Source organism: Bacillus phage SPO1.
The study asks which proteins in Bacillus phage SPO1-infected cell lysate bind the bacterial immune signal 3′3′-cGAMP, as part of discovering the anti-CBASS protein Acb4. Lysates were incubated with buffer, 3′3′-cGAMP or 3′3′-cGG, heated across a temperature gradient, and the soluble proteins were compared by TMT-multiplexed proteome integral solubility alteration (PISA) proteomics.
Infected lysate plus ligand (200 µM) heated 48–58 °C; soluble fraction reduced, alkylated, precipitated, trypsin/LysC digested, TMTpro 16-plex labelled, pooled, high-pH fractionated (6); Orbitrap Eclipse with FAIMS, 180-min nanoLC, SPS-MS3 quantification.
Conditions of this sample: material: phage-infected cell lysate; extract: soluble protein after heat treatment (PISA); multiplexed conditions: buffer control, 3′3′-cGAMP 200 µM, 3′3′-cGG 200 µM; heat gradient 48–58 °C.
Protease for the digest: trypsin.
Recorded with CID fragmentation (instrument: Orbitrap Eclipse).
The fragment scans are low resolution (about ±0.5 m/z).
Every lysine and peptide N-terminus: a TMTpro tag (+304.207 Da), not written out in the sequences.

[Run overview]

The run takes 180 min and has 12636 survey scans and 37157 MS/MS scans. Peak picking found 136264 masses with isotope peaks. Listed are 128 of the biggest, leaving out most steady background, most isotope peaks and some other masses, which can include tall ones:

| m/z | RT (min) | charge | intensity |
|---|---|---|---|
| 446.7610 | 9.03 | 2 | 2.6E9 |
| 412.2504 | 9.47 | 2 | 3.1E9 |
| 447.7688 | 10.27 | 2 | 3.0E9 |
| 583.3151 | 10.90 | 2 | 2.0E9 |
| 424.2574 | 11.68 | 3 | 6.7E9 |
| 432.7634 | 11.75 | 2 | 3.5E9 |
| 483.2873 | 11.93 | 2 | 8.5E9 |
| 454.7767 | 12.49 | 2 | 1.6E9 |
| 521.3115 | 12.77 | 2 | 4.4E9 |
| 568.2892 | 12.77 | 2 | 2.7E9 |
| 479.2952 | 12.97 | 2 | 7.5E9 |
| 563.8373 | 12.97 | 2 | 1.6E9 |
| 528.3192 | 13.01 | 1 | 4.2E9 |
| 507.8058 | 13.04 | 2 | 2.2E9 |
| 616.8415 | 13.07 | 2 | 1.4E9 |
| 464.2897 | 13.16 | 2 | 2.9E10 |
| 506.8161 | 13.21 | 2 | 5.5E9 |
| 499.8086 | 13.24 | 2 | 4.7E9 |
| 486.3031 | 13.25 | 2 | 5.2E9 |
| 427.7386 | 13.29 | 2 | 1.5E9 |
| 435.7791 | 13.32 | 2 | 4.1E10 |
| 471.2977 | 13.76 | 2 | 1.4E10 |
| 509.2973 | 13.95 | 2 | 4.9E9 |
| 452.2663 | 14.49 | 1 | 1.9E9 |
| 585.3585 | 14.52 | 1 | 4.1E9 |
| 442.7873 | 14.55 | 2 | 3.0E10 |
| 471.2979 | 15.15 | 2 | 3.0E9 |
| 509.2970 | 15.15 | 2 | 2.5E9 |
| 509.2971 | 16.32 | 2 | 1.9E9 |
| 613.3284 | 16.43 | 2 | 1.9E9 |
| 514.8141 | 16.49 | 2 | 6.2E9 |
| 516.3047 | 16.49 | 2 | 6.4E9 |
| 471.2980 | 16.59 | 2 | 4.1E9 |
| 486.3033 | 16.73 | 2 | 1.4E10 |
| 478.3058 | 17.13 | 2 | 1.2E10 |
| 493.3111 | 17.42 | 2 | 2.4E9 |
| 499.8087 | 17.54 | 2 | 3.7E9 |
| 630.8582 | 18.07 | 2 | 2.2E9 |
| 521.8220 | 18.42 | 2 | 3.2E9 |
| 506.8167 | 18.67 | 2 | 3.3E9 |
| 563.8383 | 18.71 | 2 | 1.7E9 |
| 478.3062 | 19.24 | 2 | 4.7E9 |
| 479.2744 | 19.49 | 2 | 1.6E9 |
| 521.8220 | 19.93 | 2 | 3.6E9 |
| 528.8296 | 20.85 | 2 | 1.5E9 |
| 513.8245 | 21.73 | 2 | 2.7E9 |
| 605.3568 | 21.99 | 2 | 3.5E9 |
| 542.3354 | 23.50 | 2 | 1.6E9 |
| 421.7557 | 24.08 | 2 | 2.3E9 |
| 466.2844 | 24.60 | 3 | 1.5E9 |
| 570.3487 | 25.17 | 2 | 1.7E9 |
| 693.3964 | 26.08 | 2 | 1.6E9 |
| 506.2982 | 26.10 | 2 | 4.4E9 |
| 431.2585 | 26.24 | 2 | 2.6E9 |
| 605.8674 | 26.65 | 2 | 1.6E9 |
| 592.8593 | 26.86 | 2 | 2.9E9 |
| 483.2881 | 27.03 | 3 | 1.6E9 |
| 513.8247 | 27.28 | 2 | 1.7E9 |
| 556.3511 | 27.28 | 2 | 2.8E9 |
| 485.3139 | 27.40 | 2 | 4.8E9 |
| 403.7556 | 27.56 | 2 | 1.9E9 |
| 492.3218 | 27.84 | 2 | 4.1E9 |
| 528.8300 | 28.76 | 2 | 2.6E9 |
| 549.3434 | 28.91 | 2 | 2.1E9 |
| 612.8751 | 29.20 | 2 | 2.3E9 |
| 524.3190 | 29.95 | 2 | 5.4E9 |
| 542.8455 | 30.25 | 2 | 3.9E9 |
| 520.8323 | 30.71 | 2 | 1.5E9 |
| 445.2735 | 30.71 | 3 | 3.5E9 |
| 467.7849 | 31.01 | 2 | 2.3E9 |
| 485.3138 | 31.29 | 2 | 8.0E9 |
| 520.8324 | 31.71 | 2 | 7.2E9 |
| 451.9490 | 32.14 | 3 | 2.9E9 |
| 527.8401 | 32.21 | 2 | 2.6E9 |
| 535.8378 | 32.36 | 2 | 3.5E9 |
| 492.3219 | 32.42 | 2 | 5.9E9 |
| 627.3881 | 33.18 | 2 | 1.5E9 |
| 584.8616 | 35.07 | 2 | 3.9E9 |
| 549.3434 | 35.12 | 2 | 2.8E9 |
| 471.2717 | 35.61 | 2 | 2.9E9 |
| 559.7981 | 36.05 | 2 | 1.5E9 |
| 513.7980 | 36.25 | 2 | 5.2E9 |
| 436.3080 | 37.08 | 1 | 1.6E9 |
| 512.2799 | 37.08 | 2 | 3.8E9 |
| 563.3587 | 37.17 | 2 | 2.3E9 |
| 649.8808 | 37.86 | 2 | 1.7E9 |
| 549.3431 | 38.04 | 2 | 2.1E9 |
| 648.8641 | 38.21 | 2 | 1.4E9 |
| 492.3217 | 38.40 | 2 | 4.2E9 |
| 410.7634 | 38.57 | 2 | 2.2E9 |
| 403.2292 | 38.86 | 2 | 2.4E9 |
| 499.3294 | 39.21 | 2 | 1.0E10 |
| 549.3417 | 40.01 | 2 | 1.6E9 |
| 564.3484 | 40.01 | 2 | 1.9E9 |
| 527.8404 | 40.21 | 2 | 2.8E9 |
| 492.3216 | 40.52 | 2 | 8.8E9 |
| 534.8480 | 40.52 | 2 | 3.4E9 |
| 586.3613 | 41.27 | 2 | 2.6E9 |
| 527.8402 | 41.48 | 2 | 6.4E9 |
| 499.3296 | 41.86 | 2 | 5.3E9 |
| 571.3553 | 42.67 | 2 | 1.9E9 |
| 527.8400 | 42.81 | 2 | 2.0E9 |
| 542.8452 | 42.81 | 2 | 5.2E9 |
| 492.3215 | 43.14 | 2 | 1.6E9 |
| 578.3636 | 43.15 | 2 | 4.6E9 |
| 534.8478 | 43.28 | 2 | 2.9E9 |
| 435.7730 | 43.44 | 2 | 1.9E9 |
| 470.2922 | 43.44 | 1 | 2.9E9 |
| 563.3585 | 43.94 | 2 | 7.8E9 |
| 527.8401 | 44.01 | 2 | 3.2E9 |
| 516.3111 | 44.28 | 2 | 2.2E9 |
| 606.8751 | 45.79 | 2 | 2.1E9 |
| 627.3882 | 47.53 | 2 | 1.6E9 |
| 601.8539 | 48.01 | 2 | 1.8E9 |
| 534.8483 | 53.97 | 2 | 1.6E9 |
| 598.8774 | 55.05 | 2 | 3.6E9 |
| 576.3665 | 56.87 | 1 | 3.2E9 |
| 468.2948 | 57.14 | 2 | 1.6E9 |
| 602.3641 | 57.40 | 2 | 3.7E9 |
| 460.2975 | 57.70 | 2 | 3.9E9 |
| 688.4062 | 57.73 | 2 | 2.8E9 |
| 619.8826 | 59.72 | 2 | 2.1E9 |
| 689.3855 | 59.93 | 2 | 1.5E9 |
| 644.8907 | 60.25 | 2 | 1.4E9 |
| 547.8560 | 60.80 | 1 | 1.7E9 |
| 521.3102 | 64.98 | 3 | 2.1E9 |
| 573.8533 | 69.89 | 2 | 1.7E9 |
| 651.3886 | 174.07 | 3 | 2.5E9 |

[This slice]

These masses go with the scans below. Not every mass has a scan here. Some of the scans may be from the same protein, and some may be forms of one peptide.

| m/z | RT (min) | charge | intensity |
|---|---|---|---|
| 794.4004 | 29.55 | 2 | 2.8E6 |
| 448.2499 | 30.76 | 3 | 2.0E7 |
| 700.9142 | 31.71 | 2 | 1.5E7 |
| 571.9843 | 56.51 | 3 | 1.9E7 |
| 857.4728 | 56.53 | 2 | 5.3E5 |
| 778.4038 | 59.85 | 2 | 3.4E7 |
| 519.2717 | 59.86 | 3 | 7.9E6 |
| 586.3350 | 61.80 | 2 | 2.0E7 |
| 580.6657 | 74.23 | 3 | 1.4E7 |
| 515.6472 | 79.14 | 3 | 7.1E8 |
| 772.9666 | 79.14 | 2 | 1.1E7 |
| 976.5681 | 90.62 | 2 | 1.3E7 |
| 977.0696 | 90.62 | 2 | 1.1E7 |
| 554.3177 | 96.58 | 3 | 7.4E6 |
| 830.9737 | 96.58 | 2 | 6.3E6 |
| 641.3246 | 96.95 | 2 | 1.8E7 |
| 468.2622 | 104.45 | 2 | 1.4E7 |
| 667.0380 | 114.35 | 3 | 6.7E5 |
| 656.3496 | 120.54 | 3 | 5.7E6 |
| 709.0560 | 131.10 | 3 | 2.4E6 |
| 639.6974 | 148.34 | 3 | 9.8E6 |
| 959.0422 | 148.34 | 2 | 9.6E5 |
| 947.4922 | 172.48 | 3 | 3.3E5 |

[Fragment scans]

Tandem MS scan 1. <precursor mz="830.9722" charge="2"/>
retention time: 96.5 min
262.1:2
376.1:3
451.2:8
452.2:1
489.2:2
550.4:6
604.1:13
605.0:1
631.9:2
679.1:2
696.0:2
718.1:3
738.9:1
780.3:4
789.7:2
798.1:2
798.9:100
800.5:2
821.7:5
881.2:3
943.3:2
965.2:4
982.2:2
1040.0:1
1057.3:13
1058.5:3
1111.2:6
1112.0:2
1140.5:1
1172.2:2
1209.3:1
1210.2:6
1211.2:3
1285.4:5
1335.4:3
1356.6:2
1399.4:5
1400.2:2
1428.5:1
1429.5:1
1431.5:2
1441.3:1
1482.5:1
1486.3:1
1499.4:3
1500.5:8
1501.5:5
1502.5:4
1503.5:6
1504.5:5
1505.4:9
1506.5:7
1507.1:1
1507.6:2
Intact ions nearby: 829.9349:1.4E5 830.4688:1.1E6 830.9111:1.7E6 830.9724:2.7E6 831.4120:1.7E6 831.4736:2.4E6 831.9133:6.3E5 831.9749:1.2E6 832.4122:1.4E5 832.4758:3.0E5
Assignment: ALDNYTEVK
Probability correct: 99%
Alternatives: none
Fragment annotation: b3 at 604.1 | y6 at 1057.3 | y1 at 451.2 | b8 at 1210.2 | b7 at 1111.2 | precursor-H2O²⁺ at 821.7 | y8 at 1285.4 | y4 at 780.3 | b6-NH3 at 965.2 | b4 at 718.1 | b1 at 376.1 | b8+i at 1211.2 | b5 at 881.2 | y3 at 679.1 | y5 at 943.3 | y7 at 1172.2 | b7+i at 1112.0 | y1+i at 452.2 | b3+i at 605.0

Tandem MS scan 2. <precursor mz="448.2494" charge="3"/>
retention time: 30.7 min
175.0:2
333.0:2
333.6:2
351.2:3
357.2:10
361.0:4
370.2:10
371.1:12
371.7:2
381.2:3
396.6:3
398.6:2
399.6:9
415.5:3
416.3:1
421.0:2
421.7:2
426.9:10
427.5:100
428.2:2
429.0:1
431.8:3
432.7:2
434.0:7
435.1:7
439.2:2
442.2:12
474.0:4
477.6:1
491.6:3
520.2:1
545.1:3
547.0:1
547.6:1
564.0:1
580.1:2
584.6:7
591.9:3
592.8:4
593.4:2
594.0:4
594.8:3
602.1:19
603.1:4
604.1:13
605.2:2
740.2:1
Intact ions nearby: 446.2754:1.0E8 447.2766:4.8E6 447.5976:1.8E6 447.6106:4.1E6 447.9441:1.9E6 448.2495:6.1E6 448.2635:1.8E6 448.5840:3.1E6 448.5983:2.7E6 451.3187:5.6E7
Assignment: EIGHGALGER
Probability correct: 99%
Alternatives: none
Fragment annotation: y6 at 602.1 | b3 at 604.1 | b4²⁺ at 371.1 | precursor-H2O³⁺ at 442.2 | y7²⁺ at 370.2 | b5²⁺ at 399.6 | b9²⁺ at 584.6 | b6²⁺ at 435.1 | b1 at 434.0 | y3 at 361.0 | y6+i at 603.1 | y4 at 474.0 | y5 at 545.1 | b7²⁺ at 491.6 | b3+i at 605.2

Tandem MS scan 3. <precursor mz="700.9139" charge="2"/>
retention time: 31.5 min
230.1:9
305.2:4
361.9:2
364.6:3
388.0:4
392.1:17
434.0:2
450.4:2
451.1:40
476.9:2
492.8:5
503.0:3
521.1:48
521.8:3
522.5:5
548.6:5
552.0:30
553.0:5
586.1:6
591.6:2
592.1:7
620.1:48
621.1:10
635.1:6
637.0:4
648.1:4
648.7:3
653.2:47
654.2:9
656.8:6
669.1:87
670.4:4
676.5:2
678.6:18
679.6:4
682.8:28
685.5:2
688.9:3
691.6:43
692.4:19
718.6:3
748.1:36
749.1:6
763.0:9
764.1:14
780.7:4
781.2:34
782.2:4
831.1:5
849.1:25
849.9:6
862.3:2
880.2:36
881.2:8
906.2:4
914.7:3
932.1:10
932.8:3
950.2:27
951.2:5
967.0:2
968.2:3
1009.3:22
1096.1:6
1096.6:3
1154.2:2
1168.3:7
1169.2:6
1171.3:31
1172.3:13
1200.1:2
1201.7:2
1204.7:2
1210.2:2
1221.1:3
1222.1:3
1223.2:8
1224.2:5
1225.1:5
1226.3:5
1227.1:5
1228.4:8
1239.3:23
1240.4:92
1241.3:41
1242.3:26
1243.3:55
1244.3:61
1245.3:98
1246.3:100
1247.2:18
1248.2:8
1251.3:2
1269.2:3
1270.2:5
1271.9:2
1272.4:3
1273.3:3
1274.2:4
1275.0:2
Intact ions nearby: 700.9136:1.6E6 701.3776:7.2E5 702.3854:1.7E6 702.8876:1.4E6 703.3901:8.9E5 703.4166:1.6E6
Assignment: SEVQTTK
Probability correct: 99%
Alternatives: none
Fragment annotation: b3 at 620.1 | b2 at 521.1 | y3 at 653.2 | precursor-H2O²⁺ at 691.6 | y1 at 451.1 | b4 at 748.1 | y5 at 880.2 | y4 at 781.2 | y2 at 552.0 | b6 at 950.2 | b5 at 849.1 | y6 at 1009.3 | b1 at 392.1 | b3+i at 621.1 | y3+i at 654.2 | y5+i at 881.2 | a3 at 592.1 | b4+i at 749.1 | b5+i at 849.9 | b5-H2O at 831.1 | y2+i at 553.0 | b6+i at 951.2 | y4+i at 782.2 | b2-H2O at 503.0 | y5-H2O at 862.3 | y1-NH3 at 434.0

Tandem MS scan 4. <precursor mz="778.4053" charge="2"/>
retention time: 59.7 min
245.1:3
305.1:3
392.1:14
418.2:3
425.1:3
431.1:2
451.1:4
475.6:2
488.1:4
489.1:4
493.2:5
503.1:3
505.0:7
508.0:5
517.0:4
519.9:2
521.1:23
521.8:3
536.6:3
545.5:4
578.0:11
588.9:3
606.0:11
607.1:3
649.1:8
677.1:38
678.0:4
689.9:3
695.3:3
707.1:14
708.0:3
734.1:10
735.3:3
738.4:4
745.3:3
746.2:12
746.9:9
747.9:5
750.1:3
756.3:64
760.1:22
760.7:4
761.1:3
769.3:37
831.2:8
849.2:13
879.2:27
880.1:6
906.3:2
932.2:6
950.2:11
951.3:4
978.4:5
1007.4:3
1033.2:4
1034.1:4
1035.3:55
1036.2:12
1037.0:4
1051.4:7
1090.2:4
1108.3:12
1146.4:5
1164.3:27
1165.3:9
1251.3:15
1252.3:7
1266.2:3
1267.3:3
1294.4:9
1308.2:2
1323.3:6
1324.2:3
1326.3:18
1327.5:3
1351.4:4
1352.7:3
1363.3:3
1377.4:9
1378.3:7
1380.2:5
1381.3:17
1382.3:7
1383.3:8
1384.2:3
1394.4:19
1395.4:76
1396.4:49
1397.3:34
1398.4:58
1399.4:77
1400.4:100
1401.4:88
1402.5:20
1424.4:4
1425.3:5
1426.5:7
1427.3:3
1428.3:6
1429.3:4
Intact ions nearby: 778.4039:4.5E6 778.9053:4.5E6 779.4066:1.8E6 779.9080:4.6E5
Assignment: SEGVTATTGWSR
Probability correct: 99%
Alternatives: none
Fragment annotation: y10 at 1035.3 | b4 at 677.1 | precursor-H2O²⁺ at 769.3 | y8 at 879.2 | y11 at 1164.3 | b2 at 521.1 | b5-H2O or y7-H2O at 760.1 | b11 at 1381.3 | b1 at 392.1 | y6 at 707.1 | b6 at 849.2 | y10+i at 1036.2 | b9 at 1108.3 | b7 at 950.2 | b3 at 578.0 | y5 at 606.0 | b10 at 1294.4 | y11+i at 1165.3 | b6-H2O at 831.2 | a4 at 649.1 | y4 at 505.0 | b8 at 1051.4 | b11+i at 1382.3 | y8+i at 880.1 | y9 at 978.4 | y11-H2O at 1146.4 | b4+i at 678.0 | y4-NH3 at 488.1 | b7+i at 951.3 | b2-H2O at 503.1 | y5+i at 607.1 | a5 at 750.1 | y6+i at 708.0

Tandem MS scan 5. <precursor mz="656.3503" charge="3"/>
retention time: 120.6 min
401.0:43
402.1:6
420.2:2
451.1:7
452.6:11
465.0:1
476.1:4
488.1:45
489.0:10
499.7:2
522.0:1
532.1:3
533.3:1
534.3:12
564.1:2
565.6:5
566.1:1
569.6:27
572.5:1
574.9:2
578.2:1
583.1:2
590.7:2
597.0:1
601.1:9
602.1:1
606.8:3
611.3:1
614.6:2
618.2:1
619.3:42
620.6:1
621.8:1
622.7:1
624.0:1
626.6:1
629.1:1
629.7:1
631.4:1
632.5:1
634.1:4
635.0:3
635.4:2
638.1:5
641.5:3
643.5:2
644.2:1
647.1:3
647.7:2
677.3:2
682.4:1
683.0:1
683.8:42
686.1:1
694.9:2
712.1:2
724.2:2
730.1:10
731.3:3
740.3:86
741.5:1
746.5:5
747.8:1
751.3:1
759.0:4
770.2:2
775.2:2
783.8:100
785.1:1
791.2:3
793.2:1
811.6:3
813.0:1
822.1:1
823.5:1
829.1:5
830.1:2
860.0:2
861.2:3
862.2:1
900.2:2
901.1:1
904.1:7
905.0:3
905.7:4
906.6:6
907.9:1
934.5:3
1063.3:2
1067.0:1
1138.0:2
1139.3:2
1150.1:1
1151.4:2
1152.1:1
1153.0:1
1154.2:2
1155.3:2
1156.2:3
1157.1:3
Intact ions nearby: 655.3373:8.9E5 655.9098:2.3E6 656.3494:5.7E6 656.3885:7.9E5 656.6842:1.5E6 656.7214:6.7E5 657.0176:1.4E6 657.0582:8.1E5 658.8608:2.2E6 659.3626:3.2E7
Assignment: AAGATDIYAVELSPER
Probability correct: 99%
Alternatives: none
Fragment annotation: b13²⁺ at 783.8 | b12²⁺ at 740.3 | y4 at 488.1 | y3 at 401.0 | b11²⁺ at 683.8 | b10²⁺ at 619.3 | b9²⁺ at 569.6 | b8²⁺ at 534.3 | b7²⁺ at 452.6 | y4+i at 489.0 | y6 at 730.1 | y5 at 601.1 | y3+i at 402.1 | y7 at 829.1 | a3 at 476.1 | y9²⁺ at 532.1 | b6 at 791.2 | y7+i at 830.1 | y8 at 900.2 | y5-H2O at 583.1 | y8+i at 901.1 | y5+i at 602.1

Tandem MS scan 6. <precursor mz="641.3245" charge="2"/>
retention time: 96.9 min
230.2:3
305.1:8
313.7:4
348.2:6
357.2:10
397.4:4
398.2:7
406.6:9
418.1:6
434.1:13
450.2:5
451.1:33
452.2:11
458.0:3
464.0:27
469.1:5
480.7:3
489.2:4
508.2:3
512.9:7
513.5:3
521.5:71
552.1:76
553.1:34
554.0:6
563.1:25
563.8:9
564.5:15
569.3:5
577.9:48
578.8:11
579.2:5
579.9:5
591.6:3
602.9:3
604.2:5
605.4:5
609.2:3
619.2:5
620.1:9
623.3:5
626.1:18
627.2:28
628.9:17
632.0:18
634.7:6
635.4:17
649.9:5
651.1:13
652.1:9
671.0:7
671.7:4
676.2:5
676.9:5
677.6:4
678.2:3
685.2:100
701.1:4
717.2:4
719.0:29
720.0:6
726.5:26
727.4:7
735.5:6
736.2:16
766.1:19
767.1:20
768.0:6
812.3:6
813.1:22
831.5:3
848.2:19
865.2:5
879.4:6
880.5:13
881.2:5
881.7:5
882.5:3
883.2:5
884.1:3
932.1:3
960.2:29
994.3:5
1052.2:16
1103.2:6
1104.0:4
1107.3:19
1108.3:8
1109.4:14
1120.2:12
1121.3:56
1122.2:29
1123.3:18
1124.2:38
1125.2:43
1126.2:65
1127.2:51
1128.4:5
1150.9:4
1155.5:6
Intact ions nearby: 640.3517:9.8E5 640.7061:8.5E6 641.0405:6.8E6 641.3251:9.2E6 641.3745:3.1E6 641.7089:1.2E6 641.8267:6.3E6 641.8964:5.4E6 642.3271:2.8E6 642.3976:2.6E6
Assignment: EESYFFR
Probability correct: 90%
Alternatives: none
Fragment annotation: y3-H2O at 451.1 | y5 at 719.0 | b5 at 960.2 | b2 at 563.1 | b4 at 813.1 | y6 at 848.2 | b6 at 1107.3 | b1 at 434.1 | y3-H2O+i at 452.2 | b6+i at 1108.3 | y5+i at 720.0 | y3 at 469.1 | y5-H2O at 701.1

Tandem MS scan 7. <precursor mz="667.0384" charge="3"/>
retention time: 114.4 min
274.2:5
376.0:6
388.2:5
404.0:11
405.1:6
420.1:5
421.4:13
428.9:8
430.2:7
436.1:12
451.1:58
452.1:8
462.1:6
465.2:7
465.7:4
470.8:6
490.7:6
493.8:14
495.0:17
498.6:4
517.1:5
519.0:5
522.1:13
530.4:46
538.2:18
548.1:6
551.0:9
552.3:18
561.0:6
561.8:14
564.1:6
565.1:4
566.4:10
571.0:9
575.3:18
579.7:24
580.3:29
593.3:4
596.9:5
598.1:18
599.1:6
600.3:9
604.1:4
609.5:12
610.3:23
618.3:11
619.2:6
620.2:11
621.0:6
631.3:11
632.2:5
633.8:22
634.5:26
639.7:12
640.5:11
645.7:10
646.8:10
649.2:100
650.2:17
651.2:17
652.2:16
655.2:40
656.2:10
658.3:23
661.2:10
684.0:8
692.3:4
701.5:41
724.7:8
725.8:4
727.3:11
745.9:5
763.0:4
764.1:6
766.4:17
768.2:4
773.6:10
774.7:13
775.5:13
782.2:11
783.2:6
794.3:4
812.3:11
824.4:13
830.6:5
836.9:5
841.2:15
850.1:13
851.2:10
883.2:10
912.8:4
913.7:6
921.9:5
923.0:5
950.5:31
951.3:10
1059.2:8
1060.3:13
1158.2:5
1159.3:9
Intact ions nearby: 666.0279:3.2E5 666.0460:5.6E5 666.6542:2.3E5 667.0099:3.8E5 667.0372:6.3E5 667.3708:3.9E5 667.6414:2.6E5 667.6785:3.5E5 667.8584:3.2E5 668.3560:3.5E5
Assignment: EQLAIEAVNEM[+15.9949]K
Probability correct: 90%
Alternatives: none
Fragment annotation: y1 at 451.1 | b7²⁺ at 530.4 | b10²⁺ at 701.5 | b8²⁺ at 579.7 | y2 at 598.1 | y4 at 841.2 | y3 at 727.3 | b7 at 1059.2 | y1+i at 452.1 | y2+i at 599.1

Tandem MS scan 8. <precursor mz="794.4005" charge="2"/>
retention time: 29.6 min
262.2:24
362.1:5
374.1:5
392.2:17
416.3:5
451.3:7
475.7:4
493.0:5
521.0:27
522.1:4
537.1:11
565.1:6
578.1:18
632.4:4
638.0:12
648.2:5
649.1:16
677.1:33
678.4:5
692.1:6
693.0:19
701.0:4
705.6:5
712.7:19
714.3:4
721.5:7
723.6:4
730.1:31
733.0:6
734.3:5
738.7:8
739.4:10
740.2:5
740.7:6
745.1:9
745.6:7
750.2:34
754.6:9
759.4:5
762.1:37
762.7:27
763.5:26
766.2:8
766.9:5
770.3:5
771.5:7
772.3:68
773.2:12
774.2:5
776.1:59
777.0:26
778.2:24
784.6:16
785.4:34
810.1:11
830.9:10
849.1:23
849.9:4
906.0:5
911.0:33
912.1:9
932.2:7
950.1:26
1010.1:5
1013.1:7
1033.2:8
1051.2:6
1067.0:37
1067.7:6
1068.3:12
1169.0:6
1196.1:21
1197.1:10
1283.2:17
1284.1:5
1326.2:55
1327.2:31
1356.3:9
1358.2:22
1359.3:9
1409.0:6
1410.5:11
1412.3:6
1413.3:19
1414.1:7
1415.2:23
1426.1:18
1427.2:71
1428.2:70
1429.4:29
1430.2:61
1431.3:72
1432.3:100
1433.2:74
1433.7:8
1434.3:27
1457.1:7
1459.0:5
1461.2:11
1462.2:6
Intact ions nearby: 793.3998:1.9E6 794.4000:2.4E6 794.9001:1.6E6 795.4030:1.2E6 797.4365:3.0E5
Against scan 4, this peptide measures about 31.99 Da heavier. Recurring here: that scan's b2, b3, b4, b6, b7 and b8. Shifted by that mass: that scan's b10 to 1326.2, b11 to 1413.3, y4 to 537.1, y5 to 638.0, y8 to 911.0.
Assignment: SEGVTATTGW[+31.9898]SR
Probability correct: 85%
Alternatives: none of these 15%
Fragment annotation: b10 at 1326.2 | y10 at 1067.0 | precursor-H2O²⁺ at 785.4 | y8 at 911.0 | b4 at 677.1 | b10+i at 1327.2 | b2 at 521.0 | b7 at 950.1 | b6 at 849.1 | y11 at 1196.1 | b11 at 1413.3 | b3 at 578.1 | a4 at 649.1 | y5 at 638.0 | y4 at 537.1 | y7 at 810.1 | y11+i at 1197.1 | y8+i at 912.1 | b8-H2O at 1033.2 | b11+i at 1414.1 | b7-H2O at 932.2 | b8 at 1051.2 | y9 at 1010.1 | a2 at 493.0 | b6+i at 849.9 | b2+i at 522.1

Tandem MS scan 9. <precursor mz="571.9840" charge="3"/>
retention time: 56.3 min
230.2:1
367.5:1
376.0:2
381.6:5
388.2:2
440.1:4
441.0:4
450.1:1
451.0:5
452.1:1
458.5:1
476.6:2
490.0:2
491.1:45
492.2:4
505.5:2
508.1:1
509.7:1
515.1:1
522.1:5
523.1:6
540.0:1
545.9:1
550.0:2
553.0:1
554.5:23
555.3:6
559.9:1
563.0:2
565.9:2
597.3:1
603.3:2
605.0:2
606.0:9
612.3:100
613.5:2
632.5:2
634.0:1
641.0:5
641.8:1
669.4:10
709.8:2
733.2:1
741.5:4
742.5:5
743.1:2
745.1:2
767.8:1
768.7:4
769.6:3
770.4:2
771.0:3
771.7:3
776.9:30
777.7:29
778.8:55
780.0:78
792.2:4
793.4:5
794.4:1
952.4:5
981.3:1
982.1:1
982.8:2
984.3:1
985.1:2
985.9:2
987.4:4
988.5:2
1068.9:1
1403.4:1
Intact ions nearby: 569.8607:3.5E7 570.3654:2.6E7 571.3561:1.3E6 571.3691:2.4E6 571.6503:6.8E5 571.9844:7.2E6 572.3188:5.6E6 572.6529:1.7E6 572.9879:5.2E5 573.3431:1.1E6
Assignment: ADDRPGEFAK
Probability correct: 99%
Alternatives: none
Fragment annotation: y8²⁺ at 612.3 | b2 at 491.1 | y7²⁺ at 554.5 | y3 at 669.4 | b3 at 606.0 | b7²⁺ at 523.1 | y6 at 952.4 | b4²⁺ at 381.6 | y1 at 451.0 | y2 at 522.1 | b2+i at 492.2 | y8-H2O²⁺ at 603.3 | y1+i at 452.1

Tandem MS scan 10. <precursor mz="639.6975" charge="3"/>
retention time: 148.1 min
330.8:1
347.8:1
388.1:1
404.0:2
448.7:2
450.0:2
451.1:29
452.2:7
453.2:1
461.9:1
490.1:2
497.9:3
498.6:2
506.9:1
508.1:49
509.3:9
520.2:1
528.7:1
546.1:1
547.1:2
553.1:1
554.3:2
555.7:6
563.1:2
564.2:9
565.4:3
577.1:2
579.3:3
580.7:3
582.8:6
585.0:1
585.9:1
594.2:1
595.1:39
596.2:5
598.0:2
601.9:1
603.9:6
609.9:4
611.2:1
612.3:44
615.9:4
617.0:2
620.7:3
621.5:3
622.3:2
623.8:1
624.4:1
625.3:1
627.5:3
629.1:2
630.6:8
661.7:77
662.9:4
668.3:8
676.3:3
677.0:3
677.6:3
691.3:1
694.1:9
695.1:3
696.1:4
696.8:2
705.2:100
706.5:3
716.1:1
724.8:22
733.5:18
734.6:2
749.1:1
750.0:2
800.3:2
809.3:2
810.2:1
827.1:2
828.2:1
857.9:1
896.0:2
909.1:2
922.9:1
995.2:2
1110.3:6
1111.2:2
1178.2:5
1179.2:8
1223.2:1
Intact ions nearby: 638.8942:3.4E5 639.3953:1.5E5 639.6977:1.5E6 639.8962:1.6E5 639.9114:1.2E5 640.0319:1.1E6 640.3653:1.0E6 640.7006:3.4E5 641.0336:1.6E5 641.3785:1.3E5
Assignment: EEGLYVDIVSGK
Probability correct: 99%
Alternatives: none
Fragment annotation: b10²⁺ at 705.2 | b9²⁺ at 661.7 | y2 at 508.1 | b8²⁺ at 612.3 | y3 at 595.1 | y1 at 451.1 | b11-H2O²⁺ at 724.8 | y4 at 694.1 | y2+i at 509.3 | y1+i at 452.2 | b7²⁺ at 555.7 | b7 at 1110.3 | y3+i at 596.2 | y4+i at 695.1 | y4-H2O at 676.3 | y10²⁺ at 677.6 | y3-H2O at 577.1 | b7+i at 1111.2 | y2-H2O at 490.1

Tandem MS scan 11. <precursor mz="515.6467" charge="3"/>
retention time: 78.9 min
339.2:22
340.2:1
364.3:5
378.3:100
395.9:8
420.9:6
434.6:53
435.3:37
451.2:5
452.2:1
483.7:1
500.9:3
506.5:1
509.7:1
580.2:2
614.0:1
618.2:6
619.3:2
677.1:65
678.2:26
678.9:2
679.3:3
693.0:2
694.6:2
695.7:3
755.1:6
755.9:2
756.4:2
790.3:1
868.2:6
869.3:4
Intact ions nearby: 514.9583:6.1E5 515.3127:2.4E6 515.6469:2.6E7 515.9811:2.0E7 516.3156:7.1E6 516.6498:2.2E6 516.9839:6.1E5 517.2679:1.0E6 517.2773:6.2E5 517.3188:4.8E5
Assignment: EIAHIPEK
Probability correct: 99%
Alternatives: none
Fragment annotation: b4²⁺ at 378.3 | y3 at 677.1 | b5²⁺ at 434.6 | y3+i at 678.2 | y3²⁺ at 339.2 | y4²⁺ at 395.9 | b3 at 618.2 | b4 at 755.1 | b5 at 868.2 | y1 at 451.2 | b5+i at 869.3 | b3+i at 619.3 | b4+i at 755.9 | y1+i at 452.2

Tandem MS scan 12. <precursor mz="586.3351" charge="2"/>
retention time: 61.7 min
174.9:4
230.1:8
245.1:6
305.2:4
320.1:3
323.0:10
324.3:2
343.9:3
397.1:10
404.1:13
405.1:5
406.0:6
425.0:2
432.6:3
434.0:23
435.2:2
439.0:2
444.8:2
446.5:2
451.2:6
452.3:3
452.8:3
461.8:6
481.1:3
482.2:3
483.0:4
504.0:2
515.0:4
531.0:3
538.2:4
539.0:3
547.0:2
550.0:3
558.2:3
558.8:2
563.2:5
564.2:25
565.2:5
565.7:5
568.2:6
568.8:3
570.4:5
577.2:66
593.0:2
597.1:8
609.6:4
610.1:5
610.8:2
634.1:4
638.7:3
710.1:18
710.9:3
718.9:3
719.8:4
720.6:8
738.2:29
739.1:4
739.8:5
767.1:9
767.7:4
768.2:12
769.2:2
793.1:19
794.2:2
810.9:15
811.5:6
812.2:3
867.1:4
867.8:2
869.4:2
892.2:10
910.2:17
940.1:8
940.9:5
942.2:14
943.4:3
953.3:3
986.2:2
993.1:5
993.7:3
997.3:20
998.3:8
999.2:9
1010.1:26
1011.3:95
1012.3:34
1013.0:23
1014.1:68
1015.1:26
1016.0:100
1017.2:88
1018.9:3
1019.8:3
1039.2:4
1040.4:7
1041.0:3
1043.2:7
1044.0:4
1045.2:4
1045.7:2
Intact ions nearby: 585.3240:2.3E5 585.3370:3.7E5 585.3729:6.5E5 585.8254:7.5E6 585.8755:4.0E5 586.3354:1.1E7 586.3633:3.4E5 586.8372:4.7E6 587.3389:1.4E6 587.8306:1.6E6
Assignment: EYLTVSR
Probability correct: 90%
Alternatives: none
Fragment annotation: precursor-H2O²⁺ at 577.2 | y6 at 738.2 | b1 at 434.0 | b6 at 997.3 | b4-H2O at 793.1 | b3 at 710.1 | b5 at 910.2 | b5-H2O at 892.2 | b2 at 597.1 | b6+i at 998.3 | a1 at 406.0 | y6+i at 739.1 | y1 at 174.9 | y5-NH3 at 558.2 | b1+i at 435.2 | b4-H2O+i at 794.2

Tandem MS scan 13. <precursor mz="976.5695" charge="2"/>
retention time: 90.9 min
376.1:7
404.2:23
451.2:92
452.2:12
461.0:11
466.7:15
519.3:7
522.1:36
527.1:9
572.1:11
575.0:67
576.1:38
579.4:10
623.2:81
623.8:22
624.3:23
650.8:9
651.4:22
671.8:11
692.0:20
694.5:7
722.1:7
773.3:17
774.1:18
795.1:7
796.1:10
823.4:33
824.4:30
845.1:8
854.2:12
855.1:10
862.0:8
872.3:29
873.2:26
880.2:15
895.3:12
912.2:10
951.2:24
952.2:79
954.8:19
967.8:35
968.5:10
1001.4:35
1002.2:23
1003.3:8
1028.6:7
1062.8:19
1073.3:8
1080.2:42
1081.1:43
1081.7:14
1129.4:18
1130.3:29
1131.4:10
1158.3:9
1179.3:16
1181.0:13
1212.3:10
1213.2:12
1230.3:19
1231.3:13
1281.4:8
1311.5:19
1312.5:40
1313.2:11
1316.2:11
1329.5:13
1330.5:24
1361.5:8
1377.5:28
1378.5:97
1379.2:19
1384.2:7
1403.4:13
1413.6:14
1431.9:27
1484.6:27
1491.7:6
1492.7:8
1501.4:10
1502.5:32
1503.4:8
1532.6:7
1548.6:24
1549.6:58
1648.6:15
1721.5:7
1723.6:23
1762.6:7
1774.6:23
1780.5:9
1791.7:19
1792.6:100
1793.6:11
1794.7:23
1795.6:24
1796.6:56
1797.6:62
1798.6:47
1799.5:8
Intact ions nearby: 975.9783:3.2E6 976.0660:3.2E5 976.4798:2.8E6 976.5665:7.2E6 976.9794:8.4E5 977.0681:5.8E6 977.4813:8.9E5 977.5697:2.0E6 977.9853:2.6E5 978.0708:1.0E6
Assignment: VGNPTVEGATVTAK
Probability correct: 99%
Alternatives: none
Fragment annotation: y1 at 451.2 | y3 at 623.2 | b3 at 575.0 | y8 at 1080.2 | b11-NH3 at 1312.5 | y2 at 522.1 | precursor-H2O²⁺ at 967.8 | b7 at 1001.4 | y5 at 823.4 | b6 at 872.3 | y11 at 1377.5 | b13-NH3 at 1484.6 | y7 at 951.2 | y13 at 1548.6 | b7+i at 1002.2 | b1 at 404.2 | b10 at 1230.3 | b11-H2O at 1311.5 | b9 at 1129.4 | b5 at 773.3 | y9 at 1179.3 | b12-NH3 at 1413.6 | b10+i at 1231.3 | b11 at 1329.5 | y1+i at 452.2 | b6-H2O at 854.2 | b2 at 461.0 | b10-H2O at 1212.3 | b13 at 1501.4 | y4 at 722.1 | a1 at 376.1 | y12 at 1491.7

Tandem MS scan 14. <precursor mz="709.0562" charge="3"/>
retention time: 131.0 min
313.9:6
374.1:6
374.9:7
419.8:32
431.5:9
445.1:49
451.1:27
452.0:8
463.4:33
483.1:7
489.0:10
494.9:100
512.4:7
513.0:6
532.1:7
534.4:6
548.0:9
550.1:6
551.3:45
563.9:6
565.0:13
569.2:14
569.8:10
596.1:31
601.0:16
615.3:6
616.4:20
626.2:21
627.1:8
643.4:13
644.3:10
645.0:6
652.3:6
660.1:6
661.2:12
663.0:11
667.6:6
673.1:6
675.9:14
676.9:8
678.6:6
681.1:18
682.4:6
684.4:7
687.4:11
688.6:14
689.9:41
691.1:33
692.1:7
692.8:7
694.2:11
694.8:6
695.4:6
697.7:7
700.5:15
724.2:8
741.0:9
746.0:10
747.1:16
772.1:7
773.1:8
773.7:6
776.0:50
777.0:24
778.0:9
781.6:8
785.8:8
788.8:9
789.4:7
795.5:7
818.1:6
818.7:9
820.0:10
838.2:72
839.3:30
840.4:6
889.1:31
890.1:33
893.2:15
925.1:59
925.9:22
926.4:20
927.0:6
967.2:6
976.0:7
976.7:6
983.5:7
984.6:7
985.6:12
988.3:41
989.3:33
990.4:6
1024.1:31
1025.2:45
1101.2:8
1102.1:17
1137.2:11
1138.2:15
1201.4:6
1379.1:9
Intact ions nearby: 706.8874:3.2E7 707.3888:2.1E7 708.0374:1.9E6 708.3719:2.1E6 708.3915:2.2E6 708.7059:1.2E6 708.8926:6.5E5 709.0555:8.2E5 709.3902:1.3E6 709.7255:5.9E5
Assignment: NLEDIVIVSPDHGGVTR
Probability correct: 99%
Alternatives: none
Fragment annotation: y8 at 838.2 | y9 at 925.1 | b4 at 776.0 | b6 at 988.3 | y9²⁺ at 463.4 | y8²⁺ at 419.8 | b5 at 889.1 | y10 at 1024.1 | y8+i at 839.3 | b4+i at 777.0 | y9+i at 925.9 | y6 at 626.2 | b8²⁺ at 601.0 | y11²⁺ at 569.2 | b3 at 661.2 | y11 at 1137.2 | y5 at 489.0 | y7 at 741.0 | b12²⁺ at 818.7 | b7 at 1101.2 | y6+i at 627.1 | b10²⁺ at 692.8 | b16²⁺ at 976.0 | y3 at 374.9 | b2 at 532.1 | y10²⁺ at 512.4

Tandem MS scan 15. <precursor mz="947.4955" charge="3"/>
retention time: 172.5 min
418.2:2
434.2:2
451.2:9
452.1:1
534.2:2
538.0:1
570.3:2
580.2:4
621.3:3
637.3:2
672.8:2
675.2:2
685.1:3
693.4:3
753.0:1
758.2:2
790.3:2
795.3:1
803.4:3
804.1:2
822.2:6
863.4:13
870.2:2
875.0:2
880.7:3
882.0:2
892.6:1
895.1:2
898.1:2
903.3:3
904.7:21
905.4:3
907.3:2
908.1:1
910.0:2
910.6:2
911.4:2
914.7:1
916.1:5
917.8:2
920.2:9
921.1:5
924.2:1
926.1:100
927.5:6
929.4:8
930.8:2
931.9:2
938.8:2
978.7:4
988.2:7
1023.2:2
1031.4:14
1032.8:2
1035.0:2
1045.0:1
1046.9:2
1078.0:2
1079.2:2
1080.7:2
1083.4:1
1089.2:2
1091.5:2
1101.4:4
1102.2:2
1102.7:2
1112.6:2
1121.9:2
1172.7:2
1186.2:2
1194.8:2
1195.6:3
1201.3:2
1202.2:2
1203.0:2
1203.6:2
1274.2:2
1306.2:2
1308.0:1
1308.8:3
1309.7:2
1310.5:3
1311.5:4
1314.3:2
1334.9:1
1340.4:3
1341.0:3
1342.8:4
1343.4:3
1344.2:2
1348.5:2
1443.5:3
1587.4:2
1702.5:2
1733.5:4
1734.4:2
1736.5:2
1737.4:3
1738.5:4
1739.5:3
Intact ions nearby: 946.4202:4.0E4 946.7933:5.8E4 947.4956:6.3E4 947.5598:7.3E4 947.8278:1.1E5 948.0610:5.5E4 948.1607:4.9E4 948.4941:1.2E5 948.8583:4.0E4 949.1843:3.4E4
Assignment: EIEQALLNEEIDM[+15.9949]AVHSM[+15.9949]K
Probability correct: 98%
Alternatives: none
Fragment annotation: y1 at 451.2 | b6 at 988.2 | y4 at 822.2 | b7 at 1101.4 | y2-H2O at 580.2 | y3 at 685.1 | y5-H2O at 903.3 | b7+i at 1102.2 | y1+i at 452.1

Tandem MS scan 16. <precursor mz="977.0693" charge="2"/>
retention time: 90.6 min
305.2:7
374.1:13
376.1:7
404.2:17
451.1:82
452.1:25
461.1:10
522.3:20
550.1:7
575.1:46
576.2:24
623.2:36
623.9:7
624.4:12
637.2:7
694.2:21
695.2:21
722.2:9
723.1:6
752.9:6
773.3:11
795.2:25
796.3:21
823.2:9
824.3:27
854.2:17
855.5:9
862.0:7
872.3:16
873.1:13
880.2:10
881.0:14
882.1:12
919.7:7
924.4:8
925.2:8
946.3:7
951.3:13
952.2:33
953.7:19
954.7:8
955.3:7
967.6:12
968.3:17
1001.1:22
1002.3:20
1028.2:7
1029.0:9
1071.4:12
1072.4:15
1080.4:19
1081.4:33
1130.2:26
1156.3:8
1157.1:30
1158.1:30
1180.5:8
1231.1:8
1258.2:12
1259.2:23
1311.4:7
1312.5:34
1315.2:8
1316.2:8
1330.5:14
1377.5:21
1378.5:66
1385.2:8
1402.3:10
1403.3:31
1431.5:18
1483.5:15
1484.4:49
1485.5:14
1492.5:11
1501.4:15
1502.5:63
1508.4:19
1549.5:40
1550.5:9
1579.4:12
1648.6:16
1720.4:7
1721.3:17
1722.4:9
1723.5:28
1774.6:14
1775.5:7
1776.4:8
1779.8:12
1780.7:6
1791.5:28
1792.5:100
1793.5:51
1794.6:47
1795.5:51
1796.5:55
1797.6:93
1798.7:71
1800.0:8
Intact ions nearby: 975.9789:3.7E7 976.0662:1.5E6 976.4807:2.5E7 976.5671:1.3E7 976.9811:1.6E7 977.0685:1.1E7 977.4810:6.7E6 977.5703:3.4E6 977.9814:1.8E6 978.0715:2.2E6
Assignment: VGNPTVEGATVTAK as its M+1 isotope
Probability correct: 95%
Alternatives: none
Fragment annotation: y1 at 451.1 | b3 at 575.1 | y3 at 623.2 | b11-NH3 at 1312.5 | y1+i at 452.1 | y11 at 1377.5 | y2 at 522.3 | y8 at 1080.4 | b1 at 404.2 | b6-H2O at 854.2 | b6 at 872.3 | y7 at 951.3 | precursor-H2O²⁺ at 967.6 | b5 at 773.3 | b2 at 461.1 | y5 at 823.2 | y4 at 722.2 | b11-H2O at 1311.4 | a1 at 376.1

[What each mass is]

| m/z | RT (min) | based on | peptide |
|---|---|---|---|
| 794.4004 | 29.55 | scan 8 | SEGVTATTGW[+31.9898]SR |
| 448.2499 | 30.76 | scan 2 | EIGHGALGER |
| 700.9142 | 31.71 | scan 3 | SEVQTTK |
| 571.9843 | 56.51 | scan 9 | ADDRPGEFAK |
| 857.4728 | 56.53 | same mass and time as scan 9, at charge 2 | ADDRPGEFAK |
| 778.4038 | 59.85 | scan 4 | SEGVTATTGWSR |
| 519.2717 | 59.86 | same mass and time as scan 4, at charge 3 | SEGVTATTGWSR |
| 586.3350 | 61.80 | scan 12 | EYLTVSR |
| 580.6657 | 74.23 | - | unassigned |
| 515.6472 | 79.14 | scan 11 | EIAHIPEK |
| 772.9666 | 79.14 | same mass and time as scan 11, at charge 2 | EIAHIPEK |
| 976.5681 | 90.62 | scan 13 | VGNPTVEGATVTAK |
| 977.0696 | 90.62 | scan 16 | VGNPTVEGATVTAK as its M+1 isotope |
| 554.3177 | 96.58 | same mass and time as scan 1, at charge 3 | ALDNYTEVK |
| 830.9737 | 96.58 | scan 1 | ALDNYTEVK |
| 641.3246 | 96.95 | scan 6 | EESYFFR |
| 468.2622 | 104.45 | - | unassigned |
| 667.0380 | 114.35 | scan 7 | EQLAIEAVNEM[+15.9949]K |
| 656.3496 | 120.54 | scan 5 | AAGATDIYAVELSPER |
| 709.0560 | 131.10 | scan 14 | NLEDIVIVSPDHGGVTR |
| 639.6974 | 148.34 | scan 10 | EEGLYVDIVSGK |
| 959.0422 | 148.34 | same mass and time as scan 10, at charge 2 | EEGLYVDIVSGK |
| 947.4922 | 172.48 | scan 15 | EIEQALLNEEIDM[+15.9949]AVHSM[+15.9949]K |